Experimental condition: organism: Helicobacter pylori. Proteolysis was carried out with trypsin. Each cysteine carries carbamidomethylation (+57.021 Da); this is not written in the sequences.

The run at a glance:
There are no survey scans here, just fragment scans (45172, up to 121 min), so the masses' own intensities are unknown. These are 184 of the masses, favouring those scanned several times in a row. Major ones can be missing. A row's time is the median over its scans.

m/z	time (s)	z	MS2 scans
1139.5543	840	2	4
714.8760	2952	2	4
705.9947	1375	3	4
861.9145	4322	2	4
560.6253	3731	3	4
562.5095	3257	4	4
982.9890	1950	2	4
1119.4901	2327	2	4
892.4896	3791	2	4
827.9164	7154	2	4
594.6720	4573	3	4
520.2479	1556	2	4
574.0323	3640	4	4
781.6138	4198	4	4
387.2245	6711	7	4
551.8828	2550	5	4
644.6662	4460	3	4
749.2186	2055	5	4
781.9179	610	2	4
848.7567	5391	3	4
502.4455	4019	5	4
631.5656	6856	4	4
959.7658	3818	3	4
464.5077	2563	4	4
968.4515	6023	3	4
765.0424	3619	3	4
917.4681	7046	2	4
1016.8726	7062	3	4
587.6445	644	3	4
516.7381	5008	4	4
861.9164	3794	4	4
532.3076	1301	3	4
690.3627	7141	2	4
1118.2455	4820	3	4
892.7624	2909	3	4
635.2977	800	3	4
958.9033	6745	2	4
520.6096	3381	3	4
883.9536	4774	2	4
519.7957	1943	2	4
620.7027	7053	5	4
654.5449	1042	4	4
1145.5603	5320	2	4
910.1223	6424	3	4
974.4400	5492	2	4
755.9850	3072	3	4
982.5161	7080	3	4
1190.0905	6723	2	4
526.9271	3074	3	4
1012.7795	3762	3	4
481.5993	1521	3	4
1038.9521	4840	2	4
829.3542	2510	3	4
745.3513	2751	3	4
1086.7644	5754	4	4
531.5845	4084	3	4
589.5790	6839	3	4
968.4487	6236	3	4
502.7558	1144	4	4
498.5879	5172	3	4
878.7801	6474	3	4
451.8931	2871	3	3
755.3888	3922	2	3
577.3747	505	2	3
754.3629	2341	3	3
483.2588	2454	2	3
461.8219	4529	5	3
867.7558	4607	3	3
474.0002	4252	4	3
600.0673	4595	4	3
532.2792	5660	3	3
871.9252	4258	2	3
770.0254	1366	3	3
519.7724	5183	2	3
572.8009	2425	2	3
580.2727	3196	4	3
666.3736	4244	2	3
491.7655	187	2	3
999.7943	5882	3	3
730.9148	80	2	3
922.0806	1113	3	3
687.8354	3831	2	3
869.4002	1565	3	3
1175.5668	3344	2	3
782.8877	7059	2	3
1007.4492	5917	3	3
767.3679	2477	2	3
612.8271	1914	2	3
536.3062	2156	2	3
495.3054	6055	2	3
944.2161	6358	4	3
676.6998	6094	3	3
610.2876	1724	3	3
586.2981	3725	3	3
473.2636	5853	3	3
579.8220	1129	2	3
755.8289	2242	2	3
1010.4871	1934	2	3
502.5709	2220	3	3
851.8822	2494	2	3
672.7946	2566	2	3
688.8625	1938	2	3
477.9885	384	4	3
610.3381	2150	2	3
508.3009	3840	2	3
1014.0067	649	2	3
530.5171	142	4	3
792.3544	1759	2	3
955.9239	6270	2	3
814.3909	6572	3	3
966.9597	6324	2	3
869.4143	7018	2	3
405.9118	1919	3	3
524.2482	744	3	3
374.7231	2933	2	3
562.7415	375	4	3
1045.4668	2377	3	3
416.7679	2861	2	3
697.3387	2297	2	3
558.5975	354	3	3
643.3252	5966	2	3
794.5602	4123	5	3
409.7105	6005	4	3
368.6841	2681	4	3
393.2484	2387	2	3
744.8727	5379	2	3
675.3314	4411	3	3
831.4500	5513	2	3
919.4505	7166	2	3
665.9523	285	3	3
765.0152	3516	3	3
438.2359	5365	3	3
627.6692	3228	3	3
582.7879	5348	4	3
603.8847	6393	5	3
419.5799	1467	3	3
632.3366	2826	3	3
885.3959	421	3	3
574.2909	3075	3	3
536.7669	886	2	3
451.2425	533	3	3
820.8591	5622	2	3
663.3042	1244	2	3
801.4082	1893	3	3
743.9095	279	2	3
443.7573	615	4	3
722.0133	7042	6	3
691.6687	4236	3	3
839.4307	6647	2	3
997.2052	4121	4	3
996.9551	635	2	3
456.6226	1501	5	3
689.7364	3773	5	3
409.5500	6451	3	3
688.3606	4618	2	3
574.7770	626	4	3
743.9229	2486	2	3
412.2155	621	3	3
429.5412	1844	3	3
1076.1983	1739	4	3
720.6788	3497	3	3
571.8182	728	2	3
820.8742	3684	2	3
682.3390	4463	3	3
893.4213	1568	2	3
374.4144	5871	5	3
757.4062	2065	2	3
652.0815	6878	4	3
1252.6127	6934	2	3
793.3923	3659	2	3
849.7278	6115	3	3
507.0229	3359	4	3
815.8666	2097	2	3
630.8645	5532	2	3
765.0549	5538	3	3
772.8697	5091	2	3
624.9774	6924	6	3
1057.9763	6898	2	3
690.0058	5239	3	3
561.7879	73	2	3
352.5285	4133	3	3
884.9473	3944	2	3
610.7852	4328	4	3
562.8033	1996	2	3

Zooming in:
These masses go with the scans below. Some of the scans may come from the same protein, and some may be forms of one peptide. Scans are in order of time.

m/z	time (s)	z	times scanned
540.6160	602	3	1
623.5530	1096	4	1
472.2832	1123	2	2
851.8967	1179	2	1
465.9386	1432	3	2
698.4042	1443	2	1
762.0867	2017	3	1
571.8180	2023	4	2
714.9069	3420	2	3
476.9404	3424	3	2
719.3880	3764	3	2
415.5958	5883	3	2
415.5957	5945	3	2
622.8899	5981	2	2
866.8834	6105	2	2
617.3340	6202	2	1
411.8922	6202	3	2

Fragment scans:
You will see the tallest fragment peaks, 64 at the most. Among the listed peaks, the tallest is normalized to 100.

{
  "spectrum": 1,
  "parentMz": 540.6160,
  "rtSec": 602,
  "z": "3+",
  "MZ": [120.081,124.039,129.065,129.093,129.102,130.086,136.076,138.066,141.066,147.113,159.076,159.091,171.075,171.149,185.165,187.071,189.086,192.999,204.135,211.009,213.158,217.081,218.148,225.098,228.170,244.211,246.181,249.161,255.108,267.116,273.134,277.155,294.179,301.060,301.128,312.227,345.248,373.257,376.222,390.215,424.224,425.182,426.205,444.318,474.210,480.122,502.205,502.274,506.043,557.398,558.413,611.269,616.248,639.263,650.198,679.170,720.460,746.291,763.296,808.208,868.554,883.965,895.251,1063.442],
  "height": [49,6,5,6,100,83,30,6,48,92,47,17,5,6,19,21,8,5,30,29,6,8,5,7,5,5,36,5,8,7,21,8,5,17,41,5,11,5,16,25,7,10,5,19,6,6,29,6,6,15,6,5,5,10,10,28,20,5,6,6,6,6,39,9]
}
Best hit: HYSNHNFYIVVVK
ID confidence: 99%
Protein: Potassium transporter TrkA (F7218_00895, A0A7K1NZ18)
Peak identities: 120.081: imm. F, 129.102: y1-H2O, 130.086: y1-NH3, 136.076: imm. Y, 147.113: y1, 185.165: int. IV-CO, 213.158: int. IV, 228.170: y2-H2O, 246.181: y2, 249.161: int. YI-CO, 273.134: a2, 277.155: int. YI, 301.128: b2, 312.227: int. IVV, 345.248: y3, 376.222: int. YIV, 424.224: int. FYI, 425.182: int. NFY, 444.318: y4, 474.210: a4, 502.205: b4, 557.398: y5, 611.269: a5, 639.263: b5, 720.460: y6, 1063.442: b8

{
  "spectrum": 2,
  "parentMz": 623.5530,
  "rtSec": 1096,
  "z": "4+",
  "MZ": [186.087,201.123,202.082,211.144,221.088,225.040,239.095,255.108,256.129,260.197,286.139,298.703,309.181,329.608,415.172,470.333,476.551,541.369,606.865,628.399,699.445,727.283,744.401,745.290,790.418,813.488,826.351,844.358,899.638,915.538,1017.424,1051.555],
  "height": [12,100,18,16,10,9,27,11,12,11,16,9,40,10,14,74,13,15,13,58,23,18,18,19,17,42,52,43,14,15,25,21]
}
Best hit: NYHNESVISNASCTTNASAPLLK
ID confidence: 90%
Protein: a variant or close relative of Type I glyceraldehyde-3-phosphate dehydrogenase (BB451_04040, A0AB73QEW8)
Peak identities: 186.087: int. NA, 201.123: int. IS, 202.082: int. SN, 211.144: int. PL, 256.129: int. SAP, 260.197: y2, 415.172: b3, 470.333: y4, 541.369: y5, 628.399: y6, 699.445: y7, 727.283: b6-H2O, 745.290: b6, 813.488: y8, 826.351: b7-H2O, 844.358: b7

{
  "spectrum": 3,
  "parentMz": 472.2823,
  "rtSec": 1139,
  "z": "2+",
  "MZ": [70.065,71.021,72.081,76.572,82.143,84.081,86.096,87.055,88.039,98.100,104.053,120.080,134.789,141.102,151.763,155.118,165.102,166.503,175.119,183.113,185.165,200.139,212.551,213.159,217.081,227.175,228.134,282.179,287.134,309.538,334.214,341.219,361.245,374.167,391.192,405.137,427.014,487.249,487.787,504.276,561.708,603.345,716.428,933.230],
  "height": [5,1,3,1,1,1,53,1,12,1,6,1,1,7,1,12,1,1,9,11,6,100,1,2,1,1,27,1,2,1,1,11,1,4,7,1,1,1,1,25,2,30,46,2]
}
Best hit: NILVLSER
ID confidence: 99%
Protein: Type I glyceraldehyde-3-phosphate dehydrogenase (BB451_04040, A0AB73QEW8)
Peak identities: 72.081: imm. V, 86.096: imm. L/I, 87.055: a1, 175.119: y1, 185.165: int. LV-CO, 200.139: a2, 213.159: int. LV, 217.081: int. SE, 227.175: int. IL, 228.134: b2, 287.134: y2-NH3, 341.219: b3, 374.167: y3-NH3, 391.192: y3, 487.249: y4-NH3, 504.276: y4, 603.345: y5, 716.428: y6

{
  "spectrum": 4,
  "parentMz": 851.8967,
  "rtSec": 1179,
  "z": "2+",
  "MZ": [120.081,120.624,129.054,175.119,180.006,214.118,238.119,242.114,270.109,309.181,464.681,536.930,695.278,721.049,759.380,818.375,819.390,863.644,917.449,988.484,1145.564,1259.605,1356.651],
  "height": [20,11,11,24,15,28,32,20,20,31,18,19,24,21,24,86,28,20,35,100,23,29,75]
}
Best hit: M(ox)NAPDGIAVWVNEDR
ID confidence: 90%
Protein: 2-oxoglutarate:acceptor oxidoreductase (AA977_02680, A0A1A9HEW5)
Peak identities: 175.119: y1, 270.109: int. PDG, 818.375: y6, 917.449: y7, 988.484: y8

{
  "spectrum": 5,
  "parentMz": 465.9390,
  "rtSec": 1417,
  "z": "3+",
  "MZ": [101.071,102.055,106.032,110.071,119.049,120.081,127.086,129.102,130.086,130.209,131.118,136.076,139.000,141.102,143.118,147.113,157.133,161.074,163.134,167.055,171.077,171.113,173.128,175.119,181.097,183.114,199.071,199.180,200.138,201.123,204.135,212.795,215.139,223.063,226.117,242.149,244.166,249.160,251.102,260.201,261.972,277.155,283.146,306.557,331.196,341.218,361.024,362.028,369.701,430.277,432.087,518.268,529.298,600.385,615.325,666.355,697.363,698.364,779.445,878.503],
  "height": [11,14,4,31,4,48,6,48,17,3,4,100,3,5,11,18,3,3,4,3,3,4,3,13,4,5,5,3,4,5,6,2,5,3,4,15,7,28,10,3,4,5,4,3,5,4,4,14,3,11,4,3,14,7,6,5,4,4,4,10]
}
Best hit: LYIQVLHPTSPK
ID confidence: 99%
Protein: Potassium transporter TrkA (F7218_00895, A0A7K1NZ18)
Peak identities: 101.071: imm. Q, 110.071: imm. H, 129.102: y1-H2O, 130.086: y1-NH3, 136.076: imm. Y, 147.113: y1, 242.149: int. IQ, 244.166: y2, 249.160: a2, 277.155: b2, 331.196: y3, 341.218: int. IQV, 529.298: y5, 666.355: y6, 779.445: y7, 878.503: y8

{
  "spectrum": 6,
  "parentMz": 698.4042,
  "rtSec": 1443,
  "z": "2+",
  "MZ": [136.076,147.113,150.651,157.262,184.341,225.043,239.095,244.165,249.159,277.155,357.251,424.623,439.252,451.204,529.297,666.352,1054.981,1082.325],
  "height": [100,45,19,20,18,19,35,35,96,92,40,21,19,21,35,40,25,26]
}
The same neutral mass as scan 5, at another charge and at about the same time. Shared peaks include scan 5's b2, y1, y2, y5 and y6.
Best hit: LYIQVLHPTSPK
ID confidence: 90%
Protein: Potassium transporter TrkA (F7218_00895, A0A7K1NZ18)
Peak identities: 136.076: imm. Y, 147.113: y1, 244.165: y2, 249.159: a2, 277.155: b2, 529.297: y5, 666.352: y6

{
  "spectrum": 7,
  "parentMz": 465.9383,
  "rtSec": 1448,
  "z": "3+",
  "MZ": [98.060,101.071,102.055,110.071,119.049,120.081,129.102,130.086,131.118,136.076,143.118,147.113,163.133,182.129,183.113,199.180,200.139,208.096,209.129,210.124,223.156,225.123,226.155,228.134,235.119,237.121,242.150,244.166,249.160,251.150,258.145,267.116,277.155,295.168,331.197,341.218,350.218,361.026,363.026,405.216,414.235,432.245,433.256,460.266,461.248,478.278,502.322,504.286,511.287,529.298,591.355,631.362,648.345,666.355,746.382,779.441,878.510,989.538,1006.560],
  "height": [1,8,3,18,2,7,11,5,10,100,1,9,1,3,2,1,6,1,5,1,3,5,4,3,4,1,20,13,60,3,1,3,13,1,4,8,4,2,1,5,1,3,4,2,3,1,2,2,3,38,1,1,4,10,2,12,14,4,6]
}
Same neutral mass as scan 6, at another charge and at about the same time. Recurring here: that scan's b2, y1, y2, y5 and y6.
Best hit: LYIQVLHPTSPK
ID confidence: 99%
Protein: Potassium transporter TrkA (F7218_00895, A0A7K1NZ18)
Peak identities: 101.071: imm. Q, 110.071: imm. H, 129.102: y1-H2O, 130.086: y1-NH3, 136.076: imm. Y, 147.113: y1, 200.139: int. QV-CO, 223.156: int. LH-CO, 226.155: y2-H2O, 228.134: int. QV, 235.119: int. HP, 242.150: int. IQ, 244.166: y2, 249.160: a2, 251.150: int. LH, 277.155: b2, 331.197: y3, 341.218: int. IQV, 350.218: int. VLH, 405.216: int. YIQ, 414.235: y4-H2O, 432.245: y4, 460.266: precursor-NH3(3+), 478.278: int. QVLH, 511.287: y5-H2O, 529.298: y5, 648.345: y6-H2O, 666.355: y6, 779.441: y7, 878.510: y8, 989.538: y9-NH3, 1006.560: y9

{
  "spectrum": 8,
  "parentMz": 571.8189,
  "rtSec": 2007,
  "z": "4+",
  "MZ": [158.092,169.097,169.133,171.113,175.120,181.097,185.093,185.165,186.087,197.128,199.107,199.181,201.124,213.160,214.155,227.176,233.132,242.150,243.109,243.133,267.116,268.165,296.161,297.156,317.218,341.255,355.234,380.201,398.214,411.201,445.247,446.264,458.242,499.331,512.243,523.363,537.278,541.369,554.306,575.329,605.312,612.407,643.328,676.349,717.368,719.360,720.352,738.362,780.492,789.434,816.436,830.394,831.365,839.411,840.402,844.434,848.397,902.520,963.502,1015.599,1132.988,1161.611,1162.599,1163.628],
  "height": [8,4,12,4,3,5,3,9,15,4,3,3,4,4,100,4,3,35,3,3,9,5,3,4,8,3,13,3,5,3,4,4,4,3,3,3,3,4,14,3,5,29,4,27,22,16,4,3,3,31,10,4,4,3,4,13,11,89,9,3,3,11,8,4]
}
Best hit: KVIISAPAQNTPTFVYGVNHK
ID confidence: 99%
Protein: Type I glyceraldehyde-3-phosphate dehydrogenase (BB451_04040, A0AB73QEW8)
Peak identities: 297.156: int. PAQ, 341.255: b3, 355.234: b7(2+), 380.201: y3-H2O, 398.214: y3, 411.201: int. PAQN, 445.247: int. PTFV, 446.264: b9-NH3(2+), 512.243: int. PAQNT, 523.363: b5-H2O, 537.278: y5-NH3, 541.369: b5, 554.306: y5, 612.407: b6, 717.368: y6, 780.492: b8, 816.436: y7, 963.502: y8, 1161.611: y10

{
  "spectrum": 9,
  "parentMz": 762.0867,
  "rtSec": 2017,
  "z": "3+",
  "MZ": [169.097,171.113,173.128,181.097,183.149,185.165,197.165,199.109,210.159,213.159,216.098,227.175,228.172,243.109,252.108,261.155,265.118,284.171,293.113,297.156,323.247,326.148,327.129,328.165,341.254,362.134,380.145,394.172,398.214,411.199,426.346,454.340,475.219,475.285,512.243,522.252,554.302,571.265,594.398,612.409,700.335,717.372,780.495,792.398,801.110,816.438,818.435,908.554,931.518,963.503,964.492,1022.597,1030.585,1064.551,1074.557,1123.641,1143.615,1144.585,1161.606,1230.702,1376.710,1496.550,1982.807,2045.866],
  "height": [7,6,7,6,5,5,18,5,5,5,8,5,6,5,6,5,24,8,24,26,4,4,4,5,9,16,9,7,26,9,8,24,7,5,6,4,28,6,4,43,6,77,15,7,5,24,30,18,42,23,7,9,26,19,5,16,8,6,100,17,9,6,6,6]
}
Same neutral mass as scan 8, in a different charge state and at about the same time. The peaks in common include scan 8's b6, b8, y3, y5, y6, y7, y8 and y10.
Best hit: KVIISAPAQNTPTFVYGVNHK
ID confidence: 99%
Protein: Type I glyceraldehyde-3-phosphate dehydrogenase (BB451_04040, A0AB73QEW8)
Peak identities: 169.097: int. AP, 171.113: int. TP-CO, 181.097: int. TP-H2O, 185.165: int. VI-CO, 199.109: int. TP, 210.159: b2-H2O, 213.159: int. VI, 216.098: int. NT, 227.175: int. II, 228.172: b2, 243.109: int. QN, 252.108: int. NH, 284.171: y2, 297.156: int. PAQ, 323.247: b3-H2O, 341.254: b3, 398.214: y3, 411.199: int. PAQN, 426.346: a4, 454.340: b4, 512.243: int. PAQNT, 554.302: y5, 594.398: b6-H2O, 612.409: b6, 700.335: y6-NH3, 717.372: y6, 780.495: b8, 816.438: y7, 908.554: b9, 963.503: y8, 1022.597: b10, 1064.551: y9, 1123.641: b11, 1144.585: y10-NH3, 1161.606: y10, 1376.710: y12
Likely also present: YESIVITGNATLNK, charge 2, m/z 761.91; its peaks: 261.155: y2, 293.113: b2, 380.145: b3, 475.285: y4, 818.435: y8, 931.518: y9, 1030.585: y10, 1230.702: y12

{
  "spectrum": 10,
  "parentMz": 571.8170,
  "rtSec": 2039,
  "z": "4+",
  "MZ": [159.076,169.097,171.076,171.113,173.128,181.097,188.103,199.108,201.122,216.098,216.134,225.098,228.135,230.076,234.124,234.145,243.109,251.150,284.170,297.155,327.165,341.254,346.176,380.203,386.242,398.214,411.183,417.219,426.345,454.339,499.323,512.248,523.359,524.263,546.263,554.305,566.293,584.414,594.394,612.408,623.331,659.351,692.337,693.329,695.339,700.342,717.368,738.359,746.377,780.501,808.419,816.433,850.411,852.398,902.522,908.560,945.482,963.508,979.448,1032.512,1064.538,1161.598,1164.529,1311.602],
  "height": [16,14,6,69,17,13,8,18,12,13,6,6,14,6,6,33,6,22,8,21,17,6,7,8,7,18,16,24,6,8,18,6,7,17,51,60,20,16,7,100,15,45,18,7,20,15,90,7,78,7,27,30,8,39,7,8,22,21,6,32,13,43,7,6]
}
The same neutral mass as scan 9, at another charge and at about the same time. Shared peaks include that scan's y2, y3, y5, y6, y7, y8, y9 and y10.
Best hit: KVIISAPAQNTPTFVYGVNHK
ID confidence: 99%
Protein: Type I glyceraldehyde-3-phosphate dehydrogenase (BB451_04040, A0AB73QEW8)
Peak identities: 284.170: y2, 297.155: int. PAQ, 327.165: int. SAPA, 341.254: b3, 346.176: int. PTF, 380.203: y3-H2O, 398.214: y3, 426.345: a4, 454.339: b4, 512.248: int. PAQNT, 523.359: b5-H2O, 524.263: y9-NH3(2+), 554.305: y5, 584.414: a6, 594.394: b6-H2O, 612.408: b6, 700.342: y6-NH3, 717.368: y6, 780.501: b8, 816.433: y7, 908.560: b9, 963.508: y8, 1064.538: y9, 1161.598: y10
Likely also present: IHCLVDNLSLENQR, charge 3, m/z 570.96; its peaks: 251.150: b2, 411.183: b3, 417.219: y3, 546.263: y4, 623.331: b5, 659.351: y5, 738.359: b6, 746.377: y6, 852.398: b7

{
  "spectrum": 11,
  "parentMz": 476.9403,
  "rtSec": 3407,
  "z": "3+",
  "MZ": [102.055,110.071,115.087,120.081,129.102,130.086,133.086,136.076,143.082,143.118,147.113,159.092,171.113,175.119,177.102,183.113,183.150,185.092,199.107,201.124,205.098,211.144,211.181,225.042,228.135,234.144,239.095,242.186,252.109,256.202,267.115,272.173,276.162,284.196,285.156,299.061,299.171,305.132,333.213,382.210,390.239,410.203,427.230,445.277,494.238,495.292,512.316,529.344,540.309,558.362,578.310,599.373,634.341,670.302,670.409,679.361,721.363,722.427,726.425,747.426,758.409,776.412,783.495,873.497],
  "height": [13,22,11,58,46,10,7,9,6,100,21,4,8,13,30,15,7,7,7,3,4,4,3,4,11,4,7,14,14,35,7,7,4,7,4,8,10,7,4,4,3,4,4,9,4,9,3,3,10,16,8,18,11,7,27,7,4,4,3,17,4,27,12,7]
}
Best hit: AAGLNLIPTSTGVSK
ID confidence: 55%
Other candidates: AAGINLIPTSTGVSK (40%)
The I/L forms fit the peaks equally well.
Protein: Type I glyceraldehyde-3-phosphate dehydrogenase (BB451_04040, A0AB73QEW8)
Peak identities for the first candidate: 115.087: a2, 129.102: y1-H2O, 130.086: y1-NH3, 143.082: b2, 147.113: y1, 234.144: y2, 333.213: y3, 390.239: y4, 410.203: b5-NH3, 427.230: b5, 512.316: a6, 540.309: b6, 578.310: y6, 679.361: y7, 758.409: y8-H2O, 776.412: y8

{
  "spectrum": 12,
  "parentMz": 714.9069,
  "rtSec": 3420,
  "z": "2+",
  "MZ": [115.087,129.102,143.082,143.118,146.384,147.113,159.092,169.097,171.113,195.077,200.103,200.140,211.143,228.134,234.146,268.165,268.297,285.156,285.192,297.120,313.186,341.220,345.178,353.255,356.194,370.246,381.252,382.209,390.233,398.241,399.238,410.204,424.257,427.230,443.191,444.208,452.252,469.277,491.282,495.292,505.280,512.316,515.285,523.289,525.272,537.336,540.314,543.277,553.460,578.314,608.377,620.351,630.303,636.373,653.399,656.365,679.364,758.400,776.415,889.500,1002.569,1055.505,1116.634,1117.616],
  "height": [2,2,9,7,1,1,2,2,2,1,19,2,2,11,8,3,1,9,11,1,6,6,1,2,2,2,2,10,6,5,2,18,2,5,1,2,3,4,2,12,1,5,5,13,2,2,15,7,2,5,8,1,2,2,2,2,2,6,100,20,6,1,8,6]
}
Best hit: AAGLNLIPTSTGVSK
ID confidence: 55%
Other candidates: AAGINLIPTSTGVSK (40%)
The I/L forms fit the peaks equally well.
Protein: Type I glyceraldehyde-3-phosphate dehydrogenase (BB451_04040, A0AB73QEW8)
Peak identities for the first candidate: 115.087: a2, 129.102: y1-H2O, 143.082: b2, 143.118: int. GL-CO, 147.113: y1, 171.113: int. GL, 200.103: b3, 200.140: int. LN-CO, 211.143: int. IP, 228.134: int. LN, 234.146: y2, 285.156: int. GLN, 285.192: a4, 313.186: b4, 341.220: int. LNL, 345.178: int. STGV, 356.194: int. AGLN, 390.233: y4, 398.241: int. GLNL, 399.238: a5, 410.204: b5-NH3, 427.230: b5, 444.208: int. PTSTG, 491.282: y5, 512.316: a6, 523.289: b6-NH3, 540.314: b6, 543.277: int. PTSTGV, 578.314: y6, 636.373: b7-NH3, 653.399: b7, 679.364: y7, 758.400: y8-H2O, 776.415: y8, 889.500: y9, 1116.634: y11

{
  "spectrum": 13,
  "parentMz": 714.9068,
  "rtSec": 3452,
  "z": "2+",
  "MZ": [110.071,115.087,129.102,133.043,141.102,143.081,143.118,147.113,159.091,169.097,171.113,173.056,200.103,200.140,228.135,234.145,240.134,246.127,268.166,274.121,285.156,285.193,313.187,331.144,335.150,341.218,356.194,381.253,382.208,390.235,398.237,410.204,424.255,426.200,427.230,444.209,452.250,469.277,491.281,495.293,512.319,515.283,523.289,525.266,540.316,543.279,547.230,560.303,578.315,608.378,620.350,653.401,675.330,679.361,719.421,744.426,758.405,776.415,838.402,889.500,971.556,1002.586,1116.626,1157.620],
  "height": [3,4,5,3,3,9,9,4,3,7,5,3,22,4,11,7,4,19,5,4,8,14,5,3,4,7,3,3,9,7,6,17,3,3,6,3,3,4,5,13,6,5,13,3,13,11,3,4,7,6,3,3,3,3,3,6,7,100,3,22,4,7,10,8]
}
Best hit: AAGLNLIPTSTGVSK
ID confidence: 55%
Other candidates: AAGINLIPTSTGVSK (40%)
The I/L forms fit the peaks equally well.
Protein: Type I glyceraldehyde-3-phosphate dehydrogenase (BB451_04040, A0AB73QEW8)
Peak identities for the first candidate: 115.087: a2, 129.102: y1-H2O, 143.081: b2, 143.118: int. GL-CO, 147.113: y1, 171.113: int. GL, 200.103: b3, 200.140: int. LN-CO, 228.135: int. LN, 234.145: y2, 285.156: int. GLN, 285.193: a4, 313.187: b4, 341.218: int. LNL, 356.194: int. AGLN, 390.235: y4, 398.237: int. GLNL, 410.204: b5-NH3, 427.230: b5, 444.209: int. PTSTG, 491.281: y5, 512.319: a6, 523.289: b6-NH3, 540.316: b6, 543.279: int. PTSTGV, 560.303: y6-H2O, 578.315: y6, 653.401: b7, 679.361: y7, 758.405: y8-H2O, 776.415: y8, 889.500: y9, 1002.586: y10, 1116.626: y11
Likely also present: CLGENLALENGLK, charge 2, m/z 715.87; its peaks: 274.121: b2, 331.144: b3, 744.426: y7, 971.556: y9, 1157.620: y11

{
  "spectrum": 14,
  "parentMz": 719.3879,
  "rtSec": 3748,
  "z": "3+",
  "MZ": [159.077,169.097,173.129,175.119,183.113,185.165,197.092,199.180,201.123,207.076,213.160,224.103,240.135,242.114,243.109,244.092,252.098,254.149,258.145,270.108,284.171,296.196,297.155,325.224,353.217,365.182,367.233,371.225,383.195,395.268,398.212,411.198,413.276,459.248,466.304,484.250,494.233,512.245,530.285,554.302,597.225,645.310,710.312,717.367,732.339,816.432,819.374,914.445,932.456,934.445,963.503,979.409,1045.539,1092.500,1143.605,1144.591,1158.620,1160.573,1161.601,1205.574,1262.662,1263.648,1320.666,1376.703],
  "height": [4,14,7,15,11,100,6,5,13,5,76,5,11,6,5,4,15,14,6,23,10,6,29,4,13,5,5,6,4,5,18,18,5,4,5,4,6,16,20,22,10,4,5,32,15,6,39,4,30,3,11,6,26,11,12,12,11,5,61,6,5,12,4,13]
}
Against scan 9, this peptide measures about 128.10 Da lighter. The peaks in common include scan 9's y2, y3, y5, y6, y7, y8, y10 and y12. Shifted by that mass: that scan's b3 to 213.160 (b2 here).
Best hit: VIISAPAQNTPTFVYGVNHK
ID confidence: 99%
Protein: Type I glyceraldehyde-3-phosphate dehydrogenase (BB451_04040, A0AB73QEW8)
Peak identities: 159.077: int. SA, 169.097: int. AP, 173.129: int. IS-CO, 183.113: int. IS-H2O, 185.165: a2, 201.123: int. IS, 213.160: b2, 240.135: int. APA, 243.109: int. QN, 284.171: y2, 297.155: int. PAQ, 395.268: b4-H2O, 398.212: y3, 411.198: int. PAQN, 413.276: b4, 466.304: b5-H2O, 512.245: int. PAQNT, 554.302: y5, 717.367: y6, 816.432: y7, 963.503: y8, 1143.605: y10-H2O, 1144.591: y10-NH3, 1161.601: y10, 1262.662: y11, 1376.703: y12

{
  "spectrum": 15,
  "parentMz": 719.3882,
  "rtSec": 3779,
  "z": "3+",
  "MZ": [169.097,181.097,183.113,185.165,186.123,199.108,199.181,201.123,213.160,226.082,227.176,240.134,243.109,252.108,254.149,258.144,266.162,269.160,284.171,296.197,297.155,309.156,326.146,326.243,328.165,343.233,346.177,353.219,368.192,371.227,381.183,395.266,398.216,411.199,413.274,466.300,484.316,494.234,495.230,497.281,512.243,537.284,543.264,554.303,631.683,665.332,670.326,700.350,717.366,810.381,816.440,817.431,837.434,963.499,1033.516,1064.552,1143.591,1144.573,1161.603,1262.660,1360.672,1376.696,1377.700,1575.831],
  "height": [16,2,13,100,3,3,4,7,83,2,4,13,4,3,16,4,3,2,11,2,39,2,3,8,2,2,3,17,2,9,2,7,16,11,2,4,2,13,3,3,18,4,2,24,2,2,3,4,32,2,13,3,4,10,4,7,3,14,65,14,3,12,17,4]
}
The same precursor as scan 14. Shared peaks include scan 14's y3, y5, y6, y7, y8, y10, y11 and y12.
Best hit: VIISAPAQNTPTFVYGVNHK
ID confidence: 99%
Protein: Type I glyceraldehyde-3-phosphate dehydrogenase (BB451_04040, A0AB73QEW8)
Peak identities: 169.097: int. AP, 181.097: int. TP-H2O, 183.113: int. IS-H2O, 185.165: a2, 199.108: int. TP, 199.181: int. II-CO, 201.123: int. IS, 213.160: b2, 227.176: int. II, 240.134: int. APA, 243.109: int. QN, 252.108: int. NH, 266.162: y2-H2O, 284.171: y2, 297.155: int. PAQ, 326.243: b3, 328.165: int. PTF-H2O, 346.177: int. PTF, 368.192: int. APAQ, 381.183: y3-NH3, 395.266: b4-H2O, 398.216: y3, 411.199: int. PAQN, 413.274: b4, 466.300: b5-H2O, 484.316: b5, 497.281: y4, 512.243: int. PAQNT, 537.284: y5-NH3, 554.303: y5, 665.332: int. PTFVYG, 700.350: y6-NH3, 717.366: y6, 816.440: y7, 963.499: y8, 1064.552: y9, 1143.591: y10-H2O, 1144.573: y10-NH3, 1161.603: y10, 1262.660: y11, 1376.696: y12, 1377.700: y12 13C

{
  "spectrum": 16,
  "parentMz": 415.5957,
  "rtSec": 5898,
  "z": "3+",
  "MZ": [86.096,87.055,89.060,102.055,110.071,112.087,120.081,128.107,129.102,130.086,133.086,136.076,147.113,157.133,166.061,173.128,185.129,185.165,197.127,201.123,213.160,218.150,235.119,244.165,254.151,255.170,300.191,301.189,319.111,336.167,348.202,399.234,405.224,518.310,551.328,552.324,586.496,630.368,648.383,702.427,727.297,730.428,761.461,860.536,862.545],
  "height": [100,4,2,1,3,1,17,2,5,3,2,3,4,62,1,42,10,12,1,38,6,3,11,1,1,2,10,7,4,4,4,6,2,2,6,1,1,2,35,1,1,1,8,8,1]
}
Best hit: AISLVLPHLGPK
ID confidence: 99%
Protein: Type I glyceraldehyde-3-phosphate dehydrogenase (BB451_04040, A0AB73QEW8)
Peak identities: 86.096: imm. L/I, 110.071: imm. H, 129.102: y1-H2O, 130.086: y1-NH3, 147.113: y1, 157.133: a2, 173.128: int. IS-CO, 185.129: b2, 185.165: int. LV-CO, 201.123: int. IS, 213.160: int. LV, 235.119: int. PH, 244.165: y2, 254.151: b3-H2O, 300.191: int. SLV, 301.189: y3, 348.202: int. LPH, 405.224: int. PHLG, 551.328: y5, 648.383: y6, 761.461: y7, 860.536: y8

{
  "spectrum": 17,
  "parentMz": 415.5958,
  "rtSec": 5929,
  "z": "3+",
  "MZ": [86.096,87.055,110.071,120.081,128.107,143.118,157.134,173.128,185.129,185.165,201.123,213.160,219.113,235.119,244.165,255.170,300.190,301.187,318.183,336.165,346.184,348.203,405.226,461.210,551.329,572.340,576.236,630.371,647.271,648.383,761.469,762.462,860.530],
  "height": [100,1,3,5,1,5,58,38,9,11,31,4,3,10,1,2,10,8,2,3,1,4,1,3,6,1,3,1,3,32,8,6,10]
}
The same precursor as scan 16. The peaks in common include scan 16's b2, y2, y3, y5, y6, y7 and y8.
Best hit: AISLVLPHLGPK
ID confidence: 99%
Protein: Type I glyceraldehyde-3-phosphate dehydrogenase (BB451_04040, A0AB73QEW8)
Peak identities: 86.096: imm. L/I, 110.071: imm. H, 157.134: a2, 173.128: int. IS-CO, 185.129: b2, 185.165: int. LV-CO, 201.123: int. IS, 213.160: int. LV, 235.119: int. PH, 244.165: y2, 300.190: int. SLV, 301.187: y3, 348.203: int. LPH, 405.226: int. PHLG, 551.329: y5, 648.383: y6, 761.469: y7, 860.530: y8

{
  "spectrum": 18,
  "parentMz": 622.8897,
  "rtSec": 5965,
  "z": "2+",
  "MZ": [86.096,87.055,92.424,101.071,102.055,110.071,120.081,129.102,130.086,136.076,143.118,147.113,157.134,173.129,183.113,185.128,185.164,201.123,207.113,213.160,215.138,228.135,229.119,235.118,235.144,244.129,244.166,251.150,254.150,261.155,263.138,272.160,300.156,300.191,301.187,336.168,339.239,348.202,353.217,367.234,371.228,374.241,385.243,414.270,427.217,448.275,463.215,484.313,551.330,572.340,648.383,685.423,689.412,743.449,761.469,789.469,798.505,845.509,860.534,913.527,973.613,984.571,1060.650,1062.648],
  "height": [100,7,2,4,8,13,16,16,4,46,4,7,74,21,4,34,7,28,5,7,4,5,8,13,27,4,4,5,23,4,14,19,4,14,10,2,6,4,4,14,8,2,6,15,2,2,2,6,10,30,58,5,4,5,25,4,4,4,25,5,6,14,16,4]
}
Same neutral mass as scan 16, in a different charge state. Recurring here: scan 16's b2, y1, y2, y3, y5, y6, y7 and y8.
Best hit: AISLVLPHLGPK
ID confidence: 99%
Protein: Type I glyceraldehyde-3-phosphate dehydrogenase (BB451_04040, A0AB73QEW8)
Peak identities: 86.096: imm. L/I, 110.071: imm. H, 129.102: y1-H2O, 130.086: y1-NH3, 147.113: y1, 157.134: a2, 173.129: int. IS-CO, 183.113: int. IS-H2O, 185.128: b2, 185.164: int. LV-CO, 201.123: int. IS, 213.160: int. LV, 235.118: int. PH, 244.166: y2, 251.150: int. HL, 254.150: b3-H2O, 272.160: b3, 300.191: int. SLV, 301.187: y3, 348.202: int. LPH, 367.234: b4-H2O, 385.243: b4, 414.270: y4, 484.313: b5, 551.330: y5, 648.383: y6, 761.469: y7, 860.534: y8, 973.613: y9, 1060.650: y10

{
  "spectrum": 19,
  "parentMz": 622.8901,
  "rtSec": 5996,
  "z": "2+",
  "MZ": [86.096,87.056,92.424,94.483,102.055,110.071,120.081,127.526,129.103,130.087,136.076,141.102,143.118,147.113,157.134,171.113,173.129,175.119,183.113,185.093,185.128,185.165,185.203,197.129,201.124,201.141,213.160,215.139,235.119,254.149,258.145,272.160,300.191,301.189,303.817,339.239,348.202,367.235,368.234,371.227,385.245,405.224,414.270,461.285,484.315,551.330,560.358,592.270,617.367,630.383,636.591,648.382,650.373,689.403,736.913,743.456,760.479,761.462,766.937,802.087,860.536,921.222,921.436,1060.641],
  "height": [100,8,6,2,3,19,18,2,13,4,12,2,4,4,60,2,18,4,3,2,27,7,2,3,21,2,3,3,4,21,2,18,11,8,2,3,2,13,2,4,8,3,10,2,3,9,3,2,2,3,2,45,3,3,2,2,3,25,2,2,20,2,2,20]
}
The same neutral mass as scan 17, in a different charge state. The peaks in common include scan 17's b2, y3, y5, y6, y7 and y8.
Best hit: AISLVLPHLGPK
ID confidence: 99%
Protein: Type I glyceraldehyde-3-phosphate dehydrogenase (BB451_04040, A0AB73QEW8)
Peak identities: 86.096: imm. L/I, 110.071: imm. H, 129.103: y1-H2O, 130.087: y1-NH3, 143.118: int. LG-CO, 147.113: y1, 157.134: a2, 171.113: int. LG, 173.129: int. IS-CO, 183.113: int. IS-H2O, 185.128: b2, 185.165: int. LV-CO, 201.124: int. IS, 213.160: int. LV, 235.119: int. PH, 254.149: b3-H2O, 272.160: b3, 300.191: int. SLV, 301.189: y3, 348.202: int. LPH, 367.235: b4-H2O, 385.245: b4, 405.224: int. PHLG, 414.270: y4, 461.285: int. LPHL, 484.315: b5, 551.330: y5, 648.382: y6, 761.462: y7, 860.536: y8, 1060.641: y10

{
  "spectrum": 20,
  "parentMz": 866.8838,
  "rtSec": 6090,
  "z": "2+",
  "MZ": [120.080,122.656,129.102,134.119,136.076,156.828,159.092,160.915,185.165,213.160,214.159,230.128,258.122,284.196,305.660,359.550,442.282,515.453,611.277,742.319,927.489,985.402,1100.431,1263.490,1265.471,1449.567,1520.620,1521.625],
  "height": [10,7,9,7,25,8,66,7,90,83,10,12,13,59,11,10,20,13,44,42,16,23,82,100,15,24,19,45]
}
Best hit: VLAWYDNEMGYSER
ID confidence: 99%
Protein: Type I glyceraldehyde-3-phosphate dehydrogenase (BB451_04040, A0AB73QEW8)
Peak identities: 136.076: imm. Y, 159.092: imm. W, 185.165: a2, 213.160: b2, 230.128: int. AW-CO, 258.122: int. AW, 284.196: b3, 611.277: y5, 742.319: y6, 985.402: y8, 1100.431: y9, 1263.490: y10, 1449.567: y11, 1520.620: y12

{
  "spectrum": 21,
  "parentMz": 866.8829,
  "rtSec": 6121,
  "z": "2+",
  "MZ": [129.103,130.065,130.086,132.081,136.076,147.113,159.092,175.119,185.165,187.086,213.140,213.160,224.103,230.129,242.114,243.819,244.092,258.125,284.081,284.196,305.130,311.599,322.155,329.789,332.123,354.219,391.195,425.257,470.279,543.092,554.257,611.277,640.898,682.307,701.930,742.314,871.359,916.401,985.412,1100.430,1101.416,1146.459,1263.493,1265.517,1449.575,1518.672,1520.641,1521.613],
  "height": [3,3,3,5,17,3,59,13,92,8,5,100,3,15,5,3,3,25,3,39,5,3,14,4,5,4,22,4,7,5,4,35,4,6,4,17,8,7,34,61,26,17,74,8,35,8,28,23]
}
Same precursor as scan 20. The peaks in common include that scan's b2, b3, y5, y6, y8, y9, y10 and y11.
Best hit: VLAWYDNEMGYSER
ID confidence: 99%
Protein: Type I glyceraldehyde-3-phosphate dehydrogenase (BB451_04040, A0AB73QEW8)
Peak identities: 136.076: imm. Y, 159.092: imm. W, 175.119: y1, 185.165: a2, 213.160: b2, 230.129: int. AW-CO, 244.092: int. NE, 258.125: int. AW, 284.196: b3, 391.195: y3, 470.279: b4, 554.257: y4, 611.277: y5, 742.314: y6, 871.359: y7, 985.412: y8, 1100.430: y9, 1263.493: y10, 1449.575: y11

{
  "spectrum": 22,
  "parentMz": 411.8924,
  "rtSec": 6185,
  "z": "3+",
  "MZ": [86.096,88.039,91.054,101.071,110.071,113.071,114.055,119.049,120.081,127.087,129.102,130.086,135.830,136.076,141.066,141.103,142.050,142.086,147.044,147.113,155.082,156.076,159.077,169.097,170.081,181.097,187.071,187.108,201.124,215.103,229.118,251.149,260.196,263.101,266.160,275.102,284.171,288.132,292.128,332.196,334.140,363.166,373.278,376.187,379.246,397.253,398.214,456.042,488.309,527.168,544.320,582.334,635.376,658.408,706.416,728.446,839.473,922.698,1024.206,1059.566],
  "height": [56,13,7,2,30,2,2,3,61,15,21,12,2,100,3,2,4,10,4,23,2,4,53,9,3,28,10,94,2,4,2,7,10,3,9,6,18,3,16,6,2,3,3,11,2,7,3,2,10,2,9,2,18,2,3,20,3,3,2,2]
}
Best hit: DVYQALFLHK
ID confidence: 99%
Protein: Potassium transporter TrkA (F7218_00895, A0A7K1NZ18)
Peak identities: 86.096: imm. L/I, 88.039: a1, 101.071: imm. Q, 110.071: imm. H, 120.081: imm. F, 129.102: y1-H2O, 130.086: y1-NH3, 136.076: imm. Y, 147.113: y1, 187.108: a2, 215.103: b2, 251.149: int. LH, 266.160: y2-H2O, 284.171: y2, 292.128: int. YQ, 332.196: int. ALF, 363.166: int. YQA, 379.246: y3-H2O, 397.253: y3, 544.320: y4, 728.446: y6, 839.473: y7-NH3

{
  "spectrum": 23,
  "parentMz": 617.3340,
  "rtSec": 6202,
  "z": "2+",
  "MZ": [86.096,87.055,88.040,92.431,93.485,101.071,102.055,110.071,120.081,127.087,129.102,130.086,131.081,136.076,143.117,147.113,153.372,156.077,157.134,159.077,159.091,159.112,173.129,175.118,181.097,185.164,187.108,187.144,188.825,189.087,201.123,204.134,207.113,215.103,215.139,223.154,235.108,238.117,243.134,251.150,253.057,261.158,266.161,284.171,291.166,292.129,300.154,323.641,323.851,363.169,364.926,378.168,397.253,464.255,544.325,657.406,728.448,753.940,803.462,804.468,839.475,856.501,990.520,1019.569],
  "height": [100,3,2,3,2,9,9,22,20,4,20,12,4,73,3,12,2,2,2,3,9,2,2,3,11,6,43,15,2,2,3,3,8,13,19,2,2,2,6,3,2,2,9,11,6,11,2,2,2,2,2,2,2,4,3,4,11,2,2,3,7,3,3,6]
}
The same neutral mass as scan 22, at another charge and at about the same time. Recurring here: that scan's b2, y1, y2, y3, y4 and y6.
Best hit: DVYQALFLHK
ID confidence: 99%
Protein: Potassium transporter TrkA (F7218_00895, A0A7K1NZ18)
Peak identities: 86.096: imm. L/I, 88.040: a1, 101.071: imm. Q, 110.071: imm. H, 120.081: imm. F, 129.102: y1-H2O, 130.086: y1-NH3, 136.076: imm. Y, 147.113: y1, 187.108: a2, 215.103: b2, 223.154: int. LH-CO, 251.150: int. LH, 266.161: y2-H2O, 284.171: y2, 292.129: int. YQ, 363.169: int. YQA, 378.168: b3, 397.253: y3, 544.325: y4, 657.406: y5, 728.448: y6, 839.475: y7-NH3, 856.501: y7, 1019.569: y8

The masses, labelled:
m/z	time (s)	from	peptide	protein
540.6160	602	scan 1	HYSNHNFYIVVVK	Potassium transporter TrkA (A0A7K1NZ18)
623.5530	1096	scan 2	NYHNESVISNASCTTNASAPLLK	a variant or close relative of Type I glyceraldehyde-3-phosphate dehydrogenase (A0AB73QEW8)
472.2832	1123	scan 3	NILVLSER	Type I glyceraldehyde-3-phosphate dehydrogenase (A0AB73QEW8)
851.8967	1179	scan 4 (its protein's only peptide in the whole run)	M(ox)NAPDGIAVWVNEDR	2-oxoglutarate:acceptor oxidoreductase (A0A1A9HEW5) (rests on one peptide)
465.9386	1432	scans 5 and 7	LYIQVLHPTSPK	Potassium transporter TrkA (A0A7K1NZ18)
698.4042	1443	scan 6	LYIQVLHPTSPK	Potassium transporter TrkA (A0A7K1NZ18)
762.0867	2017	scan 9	KVIISAPAQNTPTFVYGVNHK	Type I glyceraldehyde-3-phosphate dehydrogenase (A0AB73QEW8)
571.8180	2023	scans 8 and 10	KVIISAPAQNTPTFVYGVNHK	Type I glyceraldehyde-3-phosphate dehydrogenase (A0AB73QEW8)
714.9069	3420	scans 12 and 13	AAGLNLIPTSTGVSK (I or L uncertain)	Type I glyceraldehyde-3-phosphate dehydrogenase (A0AB73QEW8)
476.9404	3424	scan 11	AAGLNLIPTSTGVSK (I or L uncertain)	Type I glyceraldehyde-3-phosphate dehydrogenase (A0AB73QEW8)
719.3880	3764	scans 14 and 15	VIISAPAQNTPTFVYGVNHK	Type I glyceraldehyde-3-phosphate dehydrogenase (A0AB73QEW8)
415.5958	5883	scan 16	AISLVLPHLGPK	Type I glyceraldehyde-3-phosphate dehydrogenase (A0AB73QEW8)
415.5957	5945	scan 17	AISLVLPHLGPK	Type I glyceraldehyde-3-phosphate dehydrogenase (A0AB73QEW8)
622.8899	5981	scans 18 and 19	AISLVLPHLGPK	Type I glyceraldehyde-3-phosphate dehydrogenase (A0AB73QEW8)
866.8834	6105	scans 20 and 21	VLAWYDNEMGYSER	Type I glyceraldehyde-3-phosphate dehydrogenase (A0AB73QEW8)
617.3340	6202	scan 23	DVYQALFLHK	Potassium transporter TrkA (A0A7K1NZ18)
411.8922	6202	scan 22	DVYQALFLHK	Potassium transporter TrkA (A0A7K1NZ18)

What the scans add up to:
- Scans 1, 5, 6, 7, 22 and 23: 3 peptides of Potassium transporter TrkA (F7218_00895, A0A7K1NZ18). These scans cover residues 25-37, 255-264 and 271-282 of its 480 residues.
- Scans 2, 3, 8, 9, 10, 11, 12, 13, 14, 15, 16, 17, 18, 19, 20 and 21: 7 peptides of Type I glyceraldehyde-3-phosphate dehydrogenase (BB451_04040, A0AB73QEW8) or of its close relatives.